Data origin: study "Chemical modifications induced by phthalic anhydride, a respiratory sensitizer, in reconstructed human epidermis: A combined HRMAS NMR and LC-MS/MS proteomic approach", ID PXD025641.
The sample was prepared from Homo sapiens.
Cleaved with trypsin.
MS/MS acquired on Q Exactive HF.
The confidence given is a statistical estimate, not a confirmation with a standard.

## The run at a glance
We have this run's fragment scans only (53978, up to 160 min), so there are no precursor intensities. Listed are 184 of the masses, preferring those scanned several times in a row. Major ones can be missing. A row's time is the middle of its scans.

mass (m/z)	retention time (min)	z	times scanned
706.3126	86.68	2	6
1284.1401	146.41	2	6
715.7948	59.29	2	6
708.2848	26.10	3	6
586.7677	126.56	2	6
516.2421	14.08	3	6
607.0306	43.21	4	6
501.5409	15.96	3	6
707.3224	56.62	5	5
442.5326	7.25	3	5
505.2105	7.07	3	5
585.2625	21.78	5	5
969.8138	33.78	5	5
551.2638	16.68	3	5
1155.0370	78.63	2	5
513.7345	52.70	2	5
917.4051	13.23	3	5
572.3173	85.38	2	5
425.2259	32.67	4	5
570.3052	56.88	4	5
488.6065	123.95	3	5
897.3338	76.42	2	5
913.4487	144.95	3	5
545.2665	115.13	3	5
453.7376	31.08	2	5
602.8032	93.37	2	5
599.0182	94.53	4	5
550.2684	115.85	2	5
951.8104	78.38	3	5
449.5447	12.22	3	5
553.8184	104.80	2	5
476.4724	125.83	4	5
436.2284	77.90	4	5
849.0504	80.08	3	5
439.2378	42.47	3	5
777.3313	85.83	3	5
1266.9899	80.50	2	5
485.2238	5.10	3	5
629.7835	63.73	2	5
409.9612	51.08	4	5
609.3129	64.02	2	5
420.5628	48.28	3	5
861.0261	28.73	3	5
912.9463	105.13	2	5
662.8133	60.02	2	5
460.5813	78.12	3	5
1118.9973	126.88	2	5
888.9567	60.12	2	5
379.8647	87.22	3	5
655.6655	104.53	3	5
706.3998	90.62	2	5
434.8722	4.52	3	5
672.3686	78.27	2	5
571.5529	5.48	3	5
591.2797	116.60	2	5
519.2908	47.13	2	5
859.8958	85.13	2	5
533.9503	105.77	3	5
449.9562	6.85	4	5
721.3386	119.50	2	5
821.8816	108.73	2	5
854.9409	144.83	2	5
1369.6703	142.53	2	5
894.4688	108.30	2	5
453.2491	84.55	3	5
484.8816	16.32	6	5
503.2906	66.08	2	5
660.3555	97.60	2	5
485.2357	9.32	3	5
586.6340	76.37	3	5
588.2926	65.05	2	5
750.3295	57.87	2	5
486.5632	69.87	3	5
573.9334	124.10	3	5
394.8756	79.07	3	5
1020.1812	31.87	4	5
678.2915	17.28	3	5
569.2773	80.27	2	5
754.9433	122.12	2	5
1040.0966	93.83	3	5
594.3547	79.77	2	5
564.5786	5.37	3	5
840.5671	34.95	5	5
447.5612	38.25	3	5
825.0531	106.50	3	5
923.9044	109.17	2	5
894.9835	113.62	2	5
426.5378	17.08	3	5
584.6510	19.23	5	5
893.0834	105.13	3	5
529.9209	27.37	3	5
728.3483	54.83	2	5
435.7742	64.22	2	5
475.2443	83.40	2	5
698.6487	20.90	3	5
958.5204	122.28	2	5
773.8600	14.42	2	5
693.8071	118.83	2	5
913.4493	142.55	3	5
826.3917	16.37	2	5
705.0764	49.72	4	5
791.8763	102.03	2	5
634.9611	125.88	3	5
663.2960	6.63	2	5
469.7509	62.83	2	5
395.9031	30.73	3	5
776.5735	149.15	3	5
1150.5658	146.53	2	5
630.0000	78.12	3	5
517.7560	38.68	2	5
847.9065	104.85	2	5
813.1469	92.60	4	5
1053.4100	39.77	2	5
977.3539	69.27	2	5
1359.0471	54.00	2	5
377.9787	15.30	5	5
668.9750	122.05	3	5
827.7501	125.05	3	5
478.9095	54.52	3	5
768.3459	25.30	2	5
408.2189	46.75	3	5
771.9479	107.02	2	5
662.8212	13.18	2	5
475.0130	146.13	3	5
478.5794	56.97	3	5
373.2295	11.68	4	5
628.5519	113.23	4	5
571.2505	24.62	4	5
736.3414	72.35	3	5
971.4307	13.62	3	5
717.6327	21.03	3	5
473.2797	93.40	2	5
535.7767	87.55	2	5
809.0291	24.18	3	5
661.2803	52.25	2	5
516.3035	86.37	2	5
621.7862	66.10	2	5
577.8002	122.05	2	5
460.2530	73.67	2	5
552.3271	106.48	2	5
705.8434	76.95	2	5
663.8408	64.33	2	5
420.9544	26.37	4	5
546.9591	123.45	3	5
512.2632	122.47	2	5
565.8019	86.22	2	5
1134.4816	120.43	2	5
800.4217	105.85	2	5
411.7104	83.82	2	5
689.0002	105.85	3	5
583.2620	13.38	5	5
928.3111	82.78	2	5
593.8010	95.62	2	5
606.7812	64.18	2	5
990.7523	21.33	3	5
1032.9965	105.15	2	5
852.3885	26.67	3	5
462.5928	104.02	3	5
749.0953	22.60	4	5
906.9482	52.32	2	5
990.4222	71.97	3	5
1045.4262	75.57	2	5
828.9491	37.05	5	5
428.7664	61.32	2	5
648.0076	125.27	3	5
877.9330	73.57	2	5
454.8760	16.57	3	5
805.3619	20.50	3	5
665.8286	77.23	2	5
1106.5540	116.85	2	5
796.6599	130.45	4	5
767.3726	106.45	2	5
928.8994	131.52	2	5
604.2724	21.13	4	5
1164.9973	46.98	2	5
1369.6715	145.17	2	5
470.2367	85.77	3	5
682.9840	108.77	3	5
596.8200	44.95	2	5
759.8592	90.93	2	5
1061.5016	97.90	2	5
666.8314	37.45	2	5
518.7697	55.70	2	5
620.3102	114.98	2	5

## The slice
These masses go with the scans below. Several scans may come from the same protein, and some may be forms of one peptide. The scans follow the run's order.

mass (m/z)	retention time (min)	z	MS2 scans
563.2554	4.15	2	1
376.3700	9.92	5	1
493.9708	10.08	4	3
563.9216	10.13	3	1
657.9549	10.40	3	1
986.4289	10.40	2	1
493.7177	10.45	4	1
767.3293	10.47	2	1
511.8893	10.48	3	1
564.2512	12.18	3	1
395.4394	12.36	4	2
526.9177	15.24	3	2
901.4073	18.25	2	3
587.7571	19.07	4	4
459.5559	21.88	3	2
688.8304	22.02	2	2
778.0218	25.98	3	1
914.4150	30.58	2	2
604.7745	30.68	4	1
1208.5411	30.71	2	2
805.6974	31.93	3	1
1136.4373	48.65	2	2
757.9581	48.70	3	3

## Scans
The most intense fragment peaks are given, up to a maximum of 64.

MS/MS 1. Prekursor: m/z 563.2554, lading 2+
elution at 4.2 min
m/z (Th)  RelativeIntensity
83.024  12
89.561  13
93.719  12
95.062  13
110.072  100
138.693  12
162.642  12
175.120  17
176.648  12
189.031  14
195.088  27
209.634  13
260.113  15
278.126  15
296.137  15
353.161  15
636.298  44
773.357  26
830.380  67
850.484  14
Candidate peptides:
1) ASHGHSAESSR (90%)
Annotation:
175.12  y1
636.30  y6
773.36  y7
830.38  y8
296.14  b3
353.16  b4
278.13  b3-H2O
195.09  internal HG
110.07  imm. H

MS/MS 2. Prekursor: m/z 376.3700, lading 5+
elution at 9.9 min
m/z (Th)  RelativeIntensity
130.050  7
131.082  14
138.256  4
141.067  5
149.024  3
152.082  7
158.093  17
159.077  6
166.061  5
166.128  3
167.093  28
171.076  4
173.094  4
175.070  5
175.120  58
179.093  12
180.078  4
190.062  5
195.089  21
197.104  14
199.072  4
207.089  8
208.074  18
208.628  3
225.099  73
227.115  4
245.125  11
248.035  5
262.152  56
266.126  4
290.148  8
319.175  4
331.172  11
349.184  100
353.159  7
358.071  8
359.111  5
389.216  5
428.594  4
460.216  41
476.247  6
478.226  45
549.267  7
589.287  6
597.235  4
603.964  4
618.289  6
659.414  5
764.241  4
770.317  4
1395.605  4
Candidate peptides:
1) SHQEDRASHGHSAESSR (99%)
Annotation:
175.12  y1
262.15  y2
349.18  y3
478.23  y4
549.27  y5
225.10  b2
353.16  b3
597.24  b5
158.09  y1-NH3
245.13  y2-NH3
331.17  y3-H2O
460.22  y4-H2O
266.13  y5-H2O 2+
618.29  y6-H2O
207.09  b2-H2O
197.10  a2
131.08  internal AS-CO
141.07  internal AS-H2O
159.08  internal AS
167.09  internal HG-CO
175.07  internal SS
195.09  internal HG

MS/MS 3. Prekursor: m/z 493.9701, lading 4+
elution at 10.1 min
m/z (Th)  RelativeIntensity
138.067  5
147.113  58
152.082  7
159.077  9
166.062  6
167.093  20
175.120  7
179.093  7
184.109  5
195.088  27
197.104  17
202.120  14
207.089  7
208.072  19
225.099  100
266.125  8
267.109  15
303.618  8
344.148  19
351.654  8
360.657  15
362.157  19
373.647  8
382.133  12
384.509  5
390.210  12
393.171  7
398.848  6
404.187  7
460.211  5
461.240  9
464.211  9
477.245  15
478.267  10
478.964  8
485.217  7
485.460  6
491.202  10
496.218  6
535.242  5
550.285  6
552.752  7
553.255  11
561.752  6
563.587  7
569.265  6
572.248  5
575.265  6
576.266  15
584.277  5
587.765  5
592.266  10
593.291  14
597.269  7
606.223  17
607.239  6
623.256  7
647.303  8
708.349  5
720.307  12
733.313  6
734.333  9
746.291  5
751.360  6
Candidate peptides:
1) HGSRHQQSADSSTDSGTGR isolated at M+2 (30%)
2) HGSRHQQ[Deamidated]SADSSTDSGTGR isolated at M+1 (30%)
3) HGSRHQ[Deamidated]QSADSSTDSGTGR isolated at M+1 (25%)
Annotation, assuming the first:
175.12  y1
390.21  y4
477.25  y5
592.27  y6
195.09  b2
552.75  b10 2+
460.21  y5-NH3
167.09  a2
553.26  b10 2+ iso1

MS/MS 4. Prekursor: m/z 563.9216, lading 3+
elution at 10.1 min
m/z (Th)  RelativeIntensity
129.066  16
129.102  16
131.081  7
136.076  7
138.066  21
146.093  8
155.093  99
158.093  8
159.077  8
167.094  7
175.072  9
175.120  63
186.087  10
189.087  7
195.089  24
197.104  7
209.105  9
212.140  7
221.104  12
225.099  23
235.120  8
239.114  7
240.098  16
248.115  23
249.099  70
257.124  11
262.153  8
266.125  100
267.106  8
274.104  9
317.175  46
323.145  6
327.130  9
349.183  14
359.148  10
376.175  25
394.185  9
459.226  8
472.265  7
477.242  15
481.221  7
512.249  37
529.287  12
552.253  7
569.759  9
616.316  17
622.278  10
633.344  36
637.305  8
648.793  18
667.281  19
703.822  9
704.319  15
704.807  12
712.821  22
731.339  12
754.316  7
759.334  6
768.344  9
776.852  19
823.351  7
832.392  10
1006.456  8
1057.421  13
Candidate peptides:
1) HQQSADSSTDSGTGRR (99%)
Annotation:
175.12  y1
633.34  y6
317.18  y6 2+
512.25  y10 2+
569.76  y11 2+
648.79  y13 2+
712.82  y14 2+
776.85  y15 2+
266.13  b2
394.19  b3
481.22  b4
552.25  b5
667.28  b6
754.32  b7
1057.42  b10
158.09  y1-NH3
472.27  y4-NH3
529.29  y5-NH3
616.32  y6-NH3
731.34  y7-NH3
832.39  y8-NH3
1006.46  y10-NH3
703.82  y14-H2O 2+
768.34  y15-NH3 2+
248.12  b2-H2O
249.10  b2-NH3
376.18  b3-H2O
131.08  internal SA-CO
159.08  internal SA
175.07  internal SS
189.09  internal ST
257.12  internal QQ
274.10  internal SAD
704.32  y14-H2O 2+ iso1

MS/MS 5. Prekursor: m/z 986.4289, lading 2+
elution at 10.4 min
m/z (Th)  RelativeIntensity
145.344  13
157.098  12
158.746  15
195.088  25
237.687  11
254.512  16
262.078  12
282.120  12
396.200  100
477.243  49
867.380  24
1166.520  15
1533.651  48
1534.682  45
Candidate peptides:
1) HGSRHQ[Deamidated]QSADSSTDSGTGR (25%)
2) HGSRHQQ[Deamidated]SADSSTDSGTGR (25%)
3) HGSRHQQSADSSTDSGTGR isolated at M+1 (5%)
Annotation, assuming the first:
477.24  y5
867.38  y9
195.09  b2
282.12  b3

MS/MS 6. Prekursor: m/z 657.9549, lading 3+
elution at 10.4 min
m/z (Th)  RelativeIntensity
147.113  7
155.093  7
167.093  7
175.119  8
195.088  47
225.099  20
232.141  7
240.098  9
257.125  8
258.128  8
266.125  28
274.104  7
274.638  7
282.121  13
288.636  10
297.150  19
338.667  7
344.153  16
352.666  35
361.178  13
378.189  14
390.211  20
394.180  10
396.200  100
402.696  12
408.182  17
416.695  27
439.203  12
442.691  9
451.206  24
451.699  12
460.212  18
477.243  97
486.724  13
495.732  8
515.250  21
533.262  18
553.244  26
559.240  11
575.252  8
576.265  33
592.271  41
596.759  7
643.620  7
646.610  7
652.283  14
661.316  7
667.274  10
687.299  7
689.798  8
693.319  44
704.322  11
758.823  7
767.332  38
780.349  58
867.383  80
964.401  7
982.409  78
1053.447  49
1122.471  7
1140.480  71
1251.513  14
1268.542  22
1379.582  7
Candidate peptides:
1) HGSR[Deamidated]HQQSADSSTDSGTGR (90%)
Annotation:
175.12  y1
232.14  y2
390.21  y4
477.24  y5
592.27  y6
693.32  y7
780.35  y8
867.38  y9
982.41  y10
1053.45  y11
1140.48  y12
1268.54  y13
767.33  y15 2+
195.09  b2
282.12  b3
439.20  b4
576.27  b5
288.64  b5 2+
704.32  b6
352.67  b6 2+
416.70  b7 2+
460.21  b8 2+
495.73  b9 2+
553.24  b10 2+
596.76  b11 2+
964.40  y10-H2O
1122.47  y12-H2O
1251.51  y13-NH3
1379.58  y14-NH3
689.80  y14-H2O 2+
758.82  y15-NH3 2+
559.24  b5-NH3
687.30  b6-NH3
344.15  b6-NH3 2+
408.18  b7-NH3 2+
451.21  b8-H2O 2+
451.70  b8-NH3 2+
486.72  b9-H2O 2+
167.09  a2
652.28  precursor-NH3 3+
257.13  internal QQ
266.13  internal HQ
274.10  internal SAD

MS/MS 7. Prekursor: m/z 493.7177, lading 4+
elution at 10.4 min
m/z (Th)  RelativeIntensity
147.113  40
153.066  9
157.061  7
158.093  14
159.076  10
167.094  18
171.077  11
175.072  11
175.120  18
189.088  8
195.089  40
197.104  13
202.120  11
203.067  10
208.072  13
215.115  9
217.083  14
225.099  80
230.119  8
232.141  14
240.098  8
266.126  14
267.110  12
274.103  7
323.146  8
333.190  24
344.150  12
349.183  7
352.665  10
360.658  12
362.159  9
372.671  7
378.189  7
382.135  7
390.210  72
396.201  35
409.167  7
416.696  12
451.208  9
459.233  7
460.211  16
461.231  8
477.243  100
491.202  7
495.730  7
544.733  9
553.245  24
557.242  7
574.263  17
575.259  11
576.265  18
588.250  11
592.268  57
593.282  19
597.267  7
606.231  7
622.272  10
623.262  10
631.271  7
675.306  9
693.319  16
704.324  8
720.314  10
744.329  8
The same neutral mass as scan 6, in a different charge state and at about the same time. Recurring here: scan 6's b9 2+, b10 2+, y1, y2, y4, y5, y6 and y7.
Candidate peptides:
1) HGSR[Deamidated]HQQSADSSTDSGTGR (85%)
Annotation:
175.12  y1
232.14  y2
333.19  y3
390.21  y4
477.24  y5
592.27  y6
693.32  y7
195.09  b2
576.27  b5
704.32  b6
352.67  b6 2+
416.70  b7 2+
460.21  b8 2+
495.73  b9 2+
553.25  b10 2+
158.09  y1-NH3
215.12  y2-NH3
459.23  y5-H2O
230.12  y5-H2O 2+
574.26  y6-H2O
675.31  y7-H2O
344.15  b6-NH3 2+
451.21  b8-H2O 2+
544.73  b10-NH3 2+
588.25  b11-NH3 2+
631.27  b12-H2O 2+
167.09  a2
157.06  internal SS-H2O
159.08  internal SA
171.08  internal ST-H2O
175.07  internal SS
189.09  internal ST
203.07  internal DS
217.08  internal TD
266.13  internal HQ
274.10  internal SAD

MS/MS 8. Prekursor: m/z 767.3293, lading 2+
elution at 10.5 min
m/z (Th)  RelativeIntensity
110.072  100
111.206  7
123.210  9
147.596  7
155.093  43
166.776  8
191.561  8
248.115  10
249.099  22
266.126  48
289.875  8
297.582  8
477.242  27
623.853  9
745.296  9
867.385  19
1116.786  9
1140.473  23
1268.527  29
Compared with scan 6, this peptide measures about 438.20 Da lighter. Recurring here: that scan's y5, y9, y12 and y13. Shifted by that mass: scan 6's b6 to 266.13 (b2 here).
Candidate peptides:
1) HQQSADSSTDSGTGR (90%)
Annotation:
477.24  y5
867.39  y9
1140.47  y12
1268.53  y13
266.13  b2
248.12  b2-H2O
249.10  b2-NH3
110.07  imm. H

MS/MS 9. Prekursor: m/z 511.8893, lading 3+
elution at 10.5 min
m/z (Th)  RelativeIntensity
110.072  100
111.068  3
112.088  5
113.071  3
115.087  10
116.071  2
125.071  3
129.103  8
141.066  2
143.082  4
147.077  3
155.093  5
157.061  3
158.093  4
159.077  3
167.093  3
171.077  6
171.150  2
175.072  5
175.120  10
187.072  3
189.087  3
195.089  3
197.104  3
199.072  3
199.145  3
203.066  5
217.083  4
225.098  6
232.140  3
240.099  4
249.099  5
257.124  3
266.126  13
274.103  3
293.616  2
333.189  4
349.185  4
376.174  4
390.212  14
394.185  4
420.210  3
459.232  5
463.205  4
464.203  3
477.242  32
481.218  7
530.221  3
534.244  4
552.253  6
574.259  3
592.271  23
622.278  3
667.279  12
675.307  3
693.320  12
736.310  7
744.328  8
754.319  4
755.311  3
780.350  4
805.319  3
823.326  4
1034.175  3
Compared with scan 4, the neutral mass is about 156.10 Da lighter. Shared peaks include that scan's b2, b3, b4, b5, b6, b7 and y1. Moved by the same mass: that scan's y6 to 477.24 (y5 here).
Candidate peptides:
1) HQQSADSSTDSGTGR (99%)
Annotation:
175.12  y1
232.14  y2
333.19  y3
390.21  y4
477.24  y5
592.27  y6
693.32  y7
780.35  y8
266.13  b2
394.19  b3
481.22  b4
552.25  b5
667.28  b6
754.32  b7
158.09  y1-NH3
459.23  y5-H2O
574.26  y6-H2O
675.31  y7-H2O
249.10  b2-NH3
376.17  b3-H2O
463.21  b4-H2O
534.24  b5-H2O
736.31  b7-H2O
823.33  b8-H2O
141.07  internal SA-H2O
147.08  internal SS-CO
157.06  internal SS-H2O
159.08  internal SA
171.08  internal ST-H2O
175.07  internal SS
187.07  internal AD
189.09  internal ST
199.07  internal TD-H2O
203.07  internal DS
217.08  internal TD
257.12  internal QQ
274.10  internal SAD
110.07  imm. H
112.09  imm. R-NH3

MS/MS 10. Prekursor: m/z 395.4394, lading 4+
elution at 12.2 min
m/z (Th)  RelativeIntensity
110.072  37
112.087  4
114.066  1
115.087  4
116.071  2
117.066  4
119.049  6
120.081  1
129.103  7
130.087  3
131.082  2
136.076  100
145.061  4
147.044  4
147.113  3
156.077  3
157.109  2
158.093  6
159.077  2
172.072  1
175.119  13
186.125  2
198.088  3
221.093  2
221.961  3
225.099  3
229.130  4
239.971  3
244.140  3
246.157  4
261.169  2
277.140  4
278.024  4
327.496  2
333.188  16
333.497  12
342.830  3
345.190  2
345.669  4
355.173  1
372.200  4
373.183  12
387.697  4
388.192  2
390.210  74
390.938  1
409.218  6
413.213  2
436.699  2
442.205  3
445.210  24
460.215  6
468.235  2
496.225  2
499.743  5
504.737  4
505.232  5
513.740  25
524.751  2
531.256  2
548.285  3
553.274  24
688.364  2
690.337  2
Candidate peptides:
1) RSESASRN[Deamidated]HYGSAR (95%)
Annotation:
175.12  y1
246.16  y2
333.19  y3
390.21  y4
553.27  y5
277.14  y5 2+
690.34  y6
345.67  y6 2+
524.75  y9 2+
244.14  b2
373.18  b3
460.22  b4
531.26  b5
387.70  b7 2+
445.21  b8 2+
513.74  b9 2+
342.83  b9 3+
157.11  y1-H2O
158.09  y1-NH3
229.13  y2-NH3
372.20  y4-H2O
355.17  b3-H2O
442.21  b4-H2O
436.70  b8-NH3 2+
504.74  b9-H2O 2+
505.23  b9-NH3 2+
345.19  a3
390.94  precursor-H2O 4+
117.07  internal GS-CO
131.08  internal SA-CO
145.06  internal GS
159.08  internal SA
221.09  internal YG
496.23  internal SRN[Deamidated]H
110.07  imm. H
112.09  imm. R-NH3
136.08  imm. Y

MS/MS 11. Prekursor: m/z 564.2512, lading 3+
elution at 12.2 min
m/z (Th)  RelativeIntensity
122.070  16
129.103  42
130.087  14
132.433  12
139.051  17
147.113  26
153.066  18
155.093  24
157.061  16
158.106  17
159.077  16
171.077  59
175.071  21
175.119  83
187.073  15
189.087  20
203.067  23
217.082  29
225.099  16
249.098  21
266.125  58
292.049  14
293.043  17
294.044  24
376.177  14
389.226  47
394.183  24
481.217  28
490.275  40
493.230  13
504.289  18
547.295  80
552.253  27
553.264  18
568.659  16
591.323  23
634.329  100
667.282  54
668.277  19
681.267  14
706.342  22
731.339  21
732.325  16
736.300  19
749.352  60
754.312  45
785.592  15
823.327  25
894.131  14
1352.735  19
Compared with scan 4, this peptide measures about 0.99 Da heavier. Shared peaks include that scan's b2, b3, b4, b5, b6, b7 and y1. Shifted by that mass: that scan's y6 to 634.33.
Candidate peptides:
1) HQQSADSSTDSGTGR[Deamidated]R (80%)
2) HQQSADSSTDSGTGRR[Deamidated] (5%)
Annotation, assuming the first:
175.12  y1
389.23  y3
490.28  y4
547.30  y5
634.33  y6
749.35  y7
266.13  b2
394.18  b3
481.22  b4
552.25  b5
667.28  b6
754.31  b7
731.34  y7-H2O
732.33  y7-NH3
249.10  b2-NH3
376.18  b3-H2O
736.30  b7-H2O
823.33  b8-H2O
157.06  internal SS-H2O
159.08  internal SA
171.08  internal ST-H2O
175.07  internal SS
187.07  internal AD
189.09  internal ST
203.07  internal DS
217.08  internal TD

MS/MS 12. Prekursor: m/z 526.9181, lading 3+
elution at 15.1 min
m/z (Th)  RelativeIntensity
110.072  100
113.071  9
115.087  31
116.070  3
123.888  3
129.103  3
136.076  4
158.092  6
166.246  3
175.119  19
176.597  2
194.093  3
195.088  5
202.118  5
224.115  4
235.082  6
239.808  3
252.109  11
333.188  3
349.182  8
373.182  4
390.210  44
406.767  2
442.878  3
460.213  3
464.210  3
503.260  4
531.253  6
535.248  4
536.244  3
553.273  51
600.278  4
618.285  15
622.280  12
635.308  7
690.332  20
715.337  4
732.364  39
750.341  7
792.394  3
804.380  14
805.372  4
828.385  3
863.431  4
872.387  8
Same neutral mass as scan 10, at another charge, but 3 min later. Shared peaks include that scan's b3, b4, b5, y1, y3, y4, y5 and y6.
Candidate peptides:
1) RSESASRN[Deamidated]HYGSAR (90%)
Annotation:
175.12  y1
333.19  y3
390.21  y4
553.27  y5
690.33  y6
373.18  b3
460.21  b4
531.25  b5
618.29  b6
158.09  y1-NH3
536.24  y5-NH3
600.28  b6-H2O
872.39  b8-NH3
503.26  a5
110.07  imm. H
136.08  imm. Y

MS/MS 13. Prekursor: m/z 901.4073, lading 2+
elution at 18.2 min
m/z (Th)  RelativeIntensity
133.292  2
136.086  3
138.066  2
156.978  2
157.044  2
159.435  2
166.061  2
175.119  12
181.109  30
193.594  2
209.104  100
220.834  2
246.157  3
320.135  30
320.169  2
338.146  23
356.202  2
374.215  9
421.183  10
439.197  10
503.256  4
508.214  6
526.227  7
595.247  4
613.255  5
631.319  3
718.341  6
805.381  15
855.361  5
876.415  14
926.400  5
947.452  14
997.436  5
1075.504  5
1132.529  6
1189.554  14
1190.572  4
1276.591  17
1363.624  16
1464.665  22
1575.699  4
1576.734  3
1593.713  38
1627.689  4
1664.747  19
Candidate peptides:
1) HAETSSGGQAASSQEQAR (99%)
Annotation:
175.12  y1
246.16  y2
374.22  y3
503.26  y4
631.32  y5
718.34  y6
805.38  y7
876.42  y8
947.45  y9
1075.50  y10
1132.53  y11
1189.55  y12
1276.59  y13
1363.62  y14
1464.67  y15
1593.71  y16
1664.75  y17
209.10  b2
338.15  b3
439.20  b4
526.23  b5
613.26  b6
855.36  b9
926.40  b10
997.44  b11
1627.69  b17
356.20  y3-H2O
1575.70  y16-H2O
320.14  b3-H2O
421.18  b4-H2O
508.21  b5-H2O
595.25  b6-H2O
181.11  a2

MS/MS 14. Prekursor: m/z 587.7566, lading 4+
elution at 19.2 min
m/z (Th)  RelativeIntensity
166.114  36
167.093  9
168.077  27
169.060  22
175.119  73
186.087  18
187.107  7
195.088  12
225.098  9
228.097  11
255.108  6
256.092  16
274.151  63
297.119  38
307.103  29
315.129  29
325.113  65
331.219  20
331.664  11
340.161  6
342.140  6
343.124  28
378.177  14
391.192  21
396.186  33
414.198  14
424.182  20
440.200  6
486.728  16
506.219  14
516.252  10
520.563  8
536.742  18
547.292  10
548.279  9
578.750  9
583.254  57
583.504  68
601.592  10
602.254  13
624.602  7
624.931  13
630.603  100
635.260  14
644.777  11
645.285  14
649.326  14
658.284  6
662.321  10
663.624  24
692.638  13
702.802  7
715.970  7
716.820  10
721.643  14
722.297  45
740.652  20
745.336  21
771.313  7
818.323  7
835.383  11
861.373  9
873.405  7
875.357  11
Candidate peptides:
1) QGSSVSQDRDSEGHSEDSERR (99%)
Annotation:
175.12  y1
331.22  y2
166.11  y2 2+
547.29  y4
274.15  y4 2+
662.32  y5
331.66  y5 2+
396.19  y6 2+
536.74  y9 2+
644.78  y11 2+
520.56  y13 3+
601.59  y15 3+
630.60  y16 3+
663.62  y17 3+
692.64  y18 3+
721.64  y19 3+
740.65  y20 3+
186.09  b2
861.37  y7-NH3
168.08  b2-H2O
169.06  b2-NH3
255.11  b3-H2O
256.09  b3-NH3
342.14  b4-H2O
343.12  b4-NH3
658.28  b13-H2O 2+
583.25  precursor-H2O 4+
583.50  precursor-NH3 4+
167.09  internal GH-CO
187.11  internal SV
195.09  internal GH
225.10  internal HS
645.29  y11 2+ iso1

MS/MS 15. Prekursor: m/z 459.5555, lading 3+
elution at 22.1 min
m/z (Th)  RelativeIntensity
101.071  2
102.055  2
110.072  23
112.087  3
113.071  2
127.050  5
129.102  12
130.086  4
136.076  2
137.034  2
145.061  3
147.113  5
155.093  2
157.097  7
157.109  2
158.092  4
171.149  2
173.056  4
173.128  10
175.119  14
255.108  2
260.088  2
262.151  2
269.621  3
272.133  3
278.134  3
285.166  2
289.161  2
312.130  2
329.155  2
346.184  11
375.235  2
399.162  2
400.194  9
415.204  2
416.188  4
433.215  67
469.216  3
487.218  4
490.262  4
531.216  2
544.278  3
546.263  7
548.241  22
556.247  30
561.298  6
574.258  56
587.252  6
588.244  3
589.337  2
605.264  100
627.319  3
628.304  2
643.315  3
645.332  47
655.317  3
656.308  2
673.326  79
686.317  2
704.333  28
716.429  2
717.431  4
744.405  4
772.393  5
Candidate peptides:
1) RQDSSVVGDSGNR (99%)
Annotation:
175.12  y1
289.16  y2
346.18  y3
433.22  y4
548.24  y5
605.26  y6
704.33  y7
285.17  b2
400.19  b3
574.26  b5
673.33  b6
772.39  b7
157.11  y1-H2O
158.09  y1-NH3
272.13  y2-NH3
329.16  y3-NH3
415.20  y4-H2O
416.19  y4-NH3
531.22  y5-NH3
587.25  y6-H2O
686.32  y7-H2O
469.22  b4-H2O
556.25  b5-H2O
655.32  b6-H2O
546.26  a5
645.33  a6
744.41  a7
127.05  internal SG-H2O
129.10  internal VG-CO
145.06  internal SG
157.10  internal VG
173.06  internal GD
260.09  internal GDS
101.07  imm. Q
112.09  imm. R-NH3

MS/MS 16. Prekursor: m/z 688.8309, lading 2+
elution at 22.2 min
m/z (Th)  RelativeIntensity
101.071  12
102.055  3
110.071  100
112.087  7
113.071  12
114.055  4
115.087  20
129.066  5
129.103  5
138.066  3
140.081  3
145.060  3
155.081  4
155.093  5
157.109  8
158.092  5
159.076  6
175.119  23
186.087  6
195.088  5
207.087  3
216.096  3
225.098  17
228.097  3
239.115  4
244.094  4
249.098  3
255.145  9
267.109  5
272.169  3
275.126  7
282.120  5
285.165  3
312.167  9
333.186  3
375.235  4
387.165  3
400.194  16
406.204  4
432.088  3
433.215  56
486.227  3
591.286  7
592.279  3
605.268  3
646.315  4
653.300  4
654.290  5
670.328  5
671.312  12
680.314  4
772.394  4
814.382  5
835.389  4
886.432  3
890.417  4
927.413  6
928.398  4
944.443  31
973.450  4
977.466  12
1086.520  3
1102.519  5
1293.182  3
Same neutral mass as scan 15, in a different charge state and at about the same time. The peaks in common include scan 15's b2, b3, b7, y1, y4 and y6.
Candidate peptides:
1) RQDSSVVGDSGNR (99%)
Annotation:
175.12  y1
433.22  y4
605.27  y6
977.47  y10
285.17  b2
400.19  b3
772.39  b7
944.44  b9
157.11  y1-H2O
158.09  y1-NH3
406.20  b8-H2O 2+
927.41  b9-NH3
680.31  precursor-NH3 2+
101.07  imm. Q
112.09  imm. R-NH3

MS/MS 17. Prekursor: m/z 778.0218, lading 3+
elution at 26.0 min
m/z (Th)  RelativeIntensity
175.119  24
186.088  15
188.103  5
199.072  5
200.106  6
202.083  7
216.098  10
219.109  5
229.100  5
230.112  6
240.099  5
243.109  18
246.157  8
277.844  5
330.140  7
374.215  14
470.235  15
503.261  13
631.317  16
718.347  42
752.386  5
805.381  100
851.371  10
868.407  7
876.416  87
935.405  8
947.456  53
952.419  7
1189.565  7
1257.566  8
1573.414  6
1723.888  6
Compared with scan 13, the neutral mass is about 530.24 Da heavier. Shared peaks include scan 13's y3, y4, y5, y6, y7, y8, y9 and y12.
Candidate peptides:
1) QSGTR[Deamidated]HAETSSGGQAASSQEQAR (90%)
Annotation:
175.12  y1
246.16  y2
374.22  y3
503.26  y4
631.32  y5
718.35  y6
805.38  y7
876.42  y8
947.46  y9
1189.57  y12
216.10  b2
1257.57  b13
851.37  b18 2+
199.07  b2-NH3
952.42  b9-NH3
188.10  a2
186.09  internal GQ
202.08  internal SGG
230.11  internal AAS
243.11  internal GGQ
330.14  internal SGGQ

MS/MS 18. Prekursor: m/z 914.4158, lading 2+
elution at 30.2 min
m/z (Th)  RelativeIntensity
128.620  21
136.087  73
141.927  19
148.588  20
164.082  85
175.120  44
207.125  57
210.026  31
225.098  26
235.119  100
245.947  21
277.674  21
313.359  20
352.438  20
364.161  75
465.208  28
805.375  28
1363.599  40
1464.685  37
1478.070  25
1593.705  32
Candidate peptides:
1) [Delta:H(2)C(2)]-HAETSSGGQAASSQEQAR (40%)
Annotation:
175.12  y1
805.38  y7
1363.60  y14
1464.69  y15
1593.71  y16
164.08  b1
235.12  b2
364.16  b3
465.21  b4
136.09  a1
207.13  a2

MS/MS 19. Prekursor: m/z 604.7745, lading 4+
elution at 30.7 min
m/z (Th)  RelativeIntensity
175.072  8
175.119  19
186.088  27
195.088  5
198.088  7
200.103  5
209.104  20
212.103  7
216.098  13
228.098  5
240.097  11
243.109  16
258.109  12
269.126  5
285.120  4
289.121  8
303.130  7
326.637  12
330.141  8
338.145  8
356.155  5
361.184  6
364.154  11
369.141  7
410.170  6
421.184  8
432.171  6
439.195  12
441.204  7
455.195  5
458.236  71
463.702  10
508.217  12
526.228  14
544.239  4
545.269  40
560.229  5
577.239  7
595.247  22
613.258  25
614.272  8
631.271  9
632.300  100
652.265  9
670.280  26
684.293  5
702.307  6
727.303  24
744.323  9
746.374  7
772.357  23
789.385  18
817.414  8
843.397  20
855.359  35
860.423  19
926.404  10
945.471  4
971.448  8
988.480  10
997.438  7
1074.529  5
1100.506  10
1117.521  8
Against scan 13, the neutral mass is about 614.27 Da heavier. Shared peaks include that scan's b3, b4, b5, b6, b9, b10, b11 and y1. Moved by the same mass: that scan's y2 to 860.42 (y8 here), y3 to 988.48 (y9 here), y4 to 1117.52 (y10 here).
Candidate peptides:
1) HAETSSGGQAASSQEQAR[Deamidated]SSPGER (90%)
Annotation:
175.12  y1
361.18  y3
458.24  y4
545.27  y5
632.30  y6
789.39  y7
860.42  y8
988.48  y9
1117.52  y10
209.10  b2
338.15  b3
439.20  b4
526.23  b5
613.26  b6
670.28  b7
727.30  b8
364.15  b8 2+
855.36  b9
926.40  b10
463.70  b10 2+
997.44  b11
772.36  y7-NH3
843.40  y8-NH3
971.45  y9-NH3
1100.51  y10-NH3
421.18  b4-H2O
508.22  b5-H2O
595.25  b6-H2O
652.27  b7-H2O
326.64  b7-H2O 2+
175.07  internal SS
186.09  internal GQ
198.09  internal SQ-H2O
200.10  internal QA
216.10  internal SQ
240.10  internal QE-H2O
243.11  internal GGQ
258.11  internal QE
285.12  internal SSQ-H2O
303.13  internal SSQ
330.14  internal SGGQ
432.17  internal SSQE

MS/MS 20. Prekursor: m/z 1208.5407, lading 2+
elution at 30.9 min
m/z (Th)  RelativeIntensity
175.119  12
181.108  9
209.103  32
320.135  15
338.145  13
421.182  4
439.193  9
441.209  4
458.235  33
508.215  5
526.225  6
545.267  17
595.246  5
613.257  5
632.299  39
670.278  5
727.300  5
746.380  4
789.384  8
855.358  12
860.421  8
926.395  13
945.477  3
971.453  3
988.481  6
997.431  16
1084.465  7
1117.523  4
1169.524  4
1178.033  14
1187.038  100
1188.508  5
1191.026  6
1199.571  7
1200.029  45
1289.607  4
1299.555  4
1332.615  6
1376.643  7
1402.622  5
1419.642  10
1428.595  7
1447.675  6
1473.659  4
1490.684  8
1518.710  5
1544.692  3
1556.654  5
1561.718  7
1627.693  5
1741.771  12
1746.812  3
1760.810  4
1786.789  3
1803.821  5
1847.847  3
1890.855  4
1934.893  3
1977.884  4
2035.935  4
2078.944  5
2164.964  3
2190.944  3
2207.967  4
Same neutral mass as scan 19, in a different charge state and at about the same time. The peaks in common include scan 19's y1, y4, y5, y6, y7, y8, y9 and y10.
Candidate peptides:
1) HAETSSGGQAASSQEQAR[Deamidated]SSPGER (90%)
Annotation:
175.12  y1
458.24  y4
545.27  y5
632.30  y6
789.38  y7
860.42  y8
988.48  y9
1117.52  y10
1332.62  y12
1419.64  y13
1490.68  y14
1561.72  y15
1746.81  y17
1803.82  y18
1890.86  y19
1977.88  y20
2078.94  y21
2207.97  y22
209.10  b2
338.15  b3
439.19  b4
526.23  b5
613.26  b6
670.28  b7
727.30  b8
855.36  b9
926.40  b10
997.43  b11
1084.47  b12
1299.56  b14
1428.60  b15
1556.65  b16
1627.69  b17
441.21  y4-NH3
971.45  y9-NH3
1402.62  y13-NH3
1473.66  y14-NH3
1544.69  y15-NH3
1786.79  y18-NH3
2190.94  y22-NH3
320.14  b3-H2O
421.18  b4-H2O
508.22  b5-H2O
595.25  b6-H2O
181.11  a2
1200.03  precursor-NH3 2+

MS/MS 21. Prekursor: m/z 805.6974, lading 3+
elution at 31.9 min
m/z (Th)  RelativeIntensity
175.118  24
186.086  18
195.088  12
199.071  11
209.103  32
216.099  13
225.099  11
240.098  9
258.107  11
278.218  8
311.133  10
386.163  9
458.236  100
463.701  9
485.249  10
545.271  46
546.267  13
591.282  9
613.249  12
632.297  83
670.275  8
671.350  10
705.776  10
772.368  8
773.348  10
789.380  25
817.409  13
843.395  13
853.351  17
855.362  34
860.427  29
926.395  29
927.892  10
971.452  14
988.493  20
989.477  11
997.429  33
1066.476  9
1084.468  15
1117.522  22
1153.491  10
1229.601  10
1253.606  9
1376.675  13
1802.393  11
Relative to scan 20, the neutral mass is about 1.00 Da lighter. The peaks in common include scan 20's b9, b10, b11, b12, y1, y4, y5 and y6.
Candidate peptides:
1) HAETSSGGQAASSQEQARSSPGER (90%)
Annotation:
175.12  y1
458.24  y4
545.27  y5
632.30  y6
209.10  b2
613.25  b6
670.28  b7
855.36  b9
926.40  b10
463.70  b10 2+
997.43  b11
1084.47  b12
485.25  y9-H2O 2+
772.37  y15-NH3 2+
1066.48  b12-H2O
1153.49  b13-H2O
186.09  internal GQ
216.10  internal SQ
240.10  internal QE-H2O
258.11  internal QE

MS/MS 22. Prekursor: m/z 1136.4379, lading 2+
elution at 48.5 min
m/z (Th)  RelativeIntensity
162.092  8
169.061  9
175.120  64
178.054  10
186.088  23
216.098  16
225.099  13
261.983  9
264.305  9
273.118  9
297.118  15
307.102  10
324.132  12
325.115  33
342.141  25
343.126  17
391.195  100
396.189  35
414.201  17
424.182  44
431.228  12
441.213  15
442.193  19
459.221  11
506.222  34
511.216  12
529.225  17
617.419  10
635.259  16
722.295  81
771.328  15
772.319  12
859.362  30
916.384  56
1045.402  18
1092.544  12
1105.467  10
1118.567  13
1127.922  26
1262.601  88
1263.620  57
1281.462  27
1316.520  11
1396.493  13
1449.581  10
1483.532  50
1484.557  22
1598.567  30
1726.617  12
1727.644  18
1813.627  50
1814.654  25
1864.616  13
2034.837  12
Candidate peptides:
1) QGSSVSQDRDS[Phospho]EGHSEDSER (35%)
Annotation:
175.12  y1
391.20  y3
506.22  y4
635.26  y5
722.30  y6
859.36  y7
916.38  y8
1045.40  y9
1483.53  y12
1598.57  y13
1726.62  y14
1813.63  y15
186.09  b2
273.12  b3
459.22  b5
169.06  b2-NH3
342.14  b4-H2O
343.13  b4-NH3
441.21  b5-H2O
442.19  b5-NH3
529.23  b6-NH3
771.33  b8-H2O
772.32  b8-NH3
1396.49  b13-NH3
431.23  a5
1127.92  precursor-NH3 2+
216.10  internal SQ
225.10  internal HS
324.13  internal EGH

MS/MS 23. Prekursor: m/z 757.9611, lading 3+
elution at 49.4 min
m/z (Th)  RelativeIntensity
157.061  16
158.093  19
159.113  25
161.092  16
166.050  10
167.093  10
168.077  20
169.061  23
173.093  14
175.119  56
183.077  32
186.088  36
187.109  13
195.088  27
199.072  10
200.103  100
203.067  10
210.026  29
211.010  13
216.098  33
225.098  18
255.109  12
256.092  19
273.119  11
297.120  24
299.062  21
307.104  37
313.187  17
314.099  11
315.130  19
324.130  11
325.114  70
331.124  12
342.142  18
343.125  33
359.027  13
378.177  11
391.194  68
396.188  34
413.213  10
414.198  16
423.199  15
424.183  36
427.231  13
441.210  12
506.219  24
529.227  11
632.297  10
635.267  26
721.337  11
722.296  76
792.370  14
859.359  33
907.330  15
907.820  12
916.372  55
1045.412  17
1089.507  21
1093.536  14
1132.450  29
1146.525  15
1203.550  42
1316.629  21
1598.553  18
Candidate peptides: unknown

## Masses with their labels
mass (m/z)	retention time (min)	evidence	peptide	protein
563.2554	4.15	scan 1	ASHGHSAESSR	FLG
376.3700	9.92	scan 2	SHQEDRASHGHSAESSR	FLG
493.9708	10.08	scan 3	HGSRHQQSADSSTDSGTGR isolated at M+2 (uncertain)	FLG
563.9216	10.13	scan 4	HQQSADSSTDSGTGRR	FLG
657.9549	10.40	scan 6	HGSR[Deamidated]HQQSADSSTDSGTGR	FLG
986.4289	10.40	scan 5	HGSRHQ[Deamidated]QSADSSTDSGTGR (only a guess)	FLG, if the peptide is right
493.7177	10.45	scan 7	HGSR[Deamidated]HQQSADSSTDSGTGR	FLG
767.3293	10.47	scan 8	HQQSADSSTDSGTGR	FLG
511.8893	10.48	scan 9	HQQSADSSTDSGTGR	FLG
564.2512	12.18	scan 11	HQQSADSSTDSGTGR[Deamidated]R (site uncertain)	FLG
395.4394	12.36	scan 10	RSESASRN[Deamidated]HYGSAR	FLG
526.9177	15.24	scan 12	RSESASRN[Deamidated]HYGSAR	FLG
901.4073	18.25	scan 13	HAETSSGGQAASSQEQAR	FLG
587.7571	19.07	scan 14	QGSSVSQDRDSEGHSEDSERR	FLG
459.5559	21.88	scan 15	RQDSSVVGDSGNR	FLG
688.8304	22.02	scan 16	RQDSSVVGDSGNR	FLG
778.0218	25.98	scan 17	QSGTR[Deamidated]HAETSSGGQAASSQEQAR	FLG
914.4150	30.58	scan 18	[Delta:H(2)C(2)]-HAETSSGGQAASSQEQAR (only a guess)	FLG, if the peptide is right
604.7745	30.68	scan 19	HAETSSGGQAASSQEQAR[Deamidated]SSPGER	FLG
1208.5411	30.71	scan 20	HAETSSGGQAASSQEQAR[Deamidated]SSPGER	FLG
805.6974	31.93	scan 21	HAETSSGGQAASSQEQARSSPGER	FLG
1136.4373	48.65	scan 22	QGSSVSQDRDS[Phospho]EGHSEDSER (only a guess)	FLG, if the peptide is right
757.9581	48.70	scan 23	unknown	-

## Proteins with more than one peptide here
- Scans 1, 2, 3, 4, 6, 7, 8, 9, 10, 11, 12, 13, 14, 15, 16, 17, 19, 20 and 21: 11 peptides of Filaggrin (FLG, P20930). These scans cover residues 1590-1623 and 1635-1712 of its 4061 residues. Scans 5, 18 and 22 may belong here too.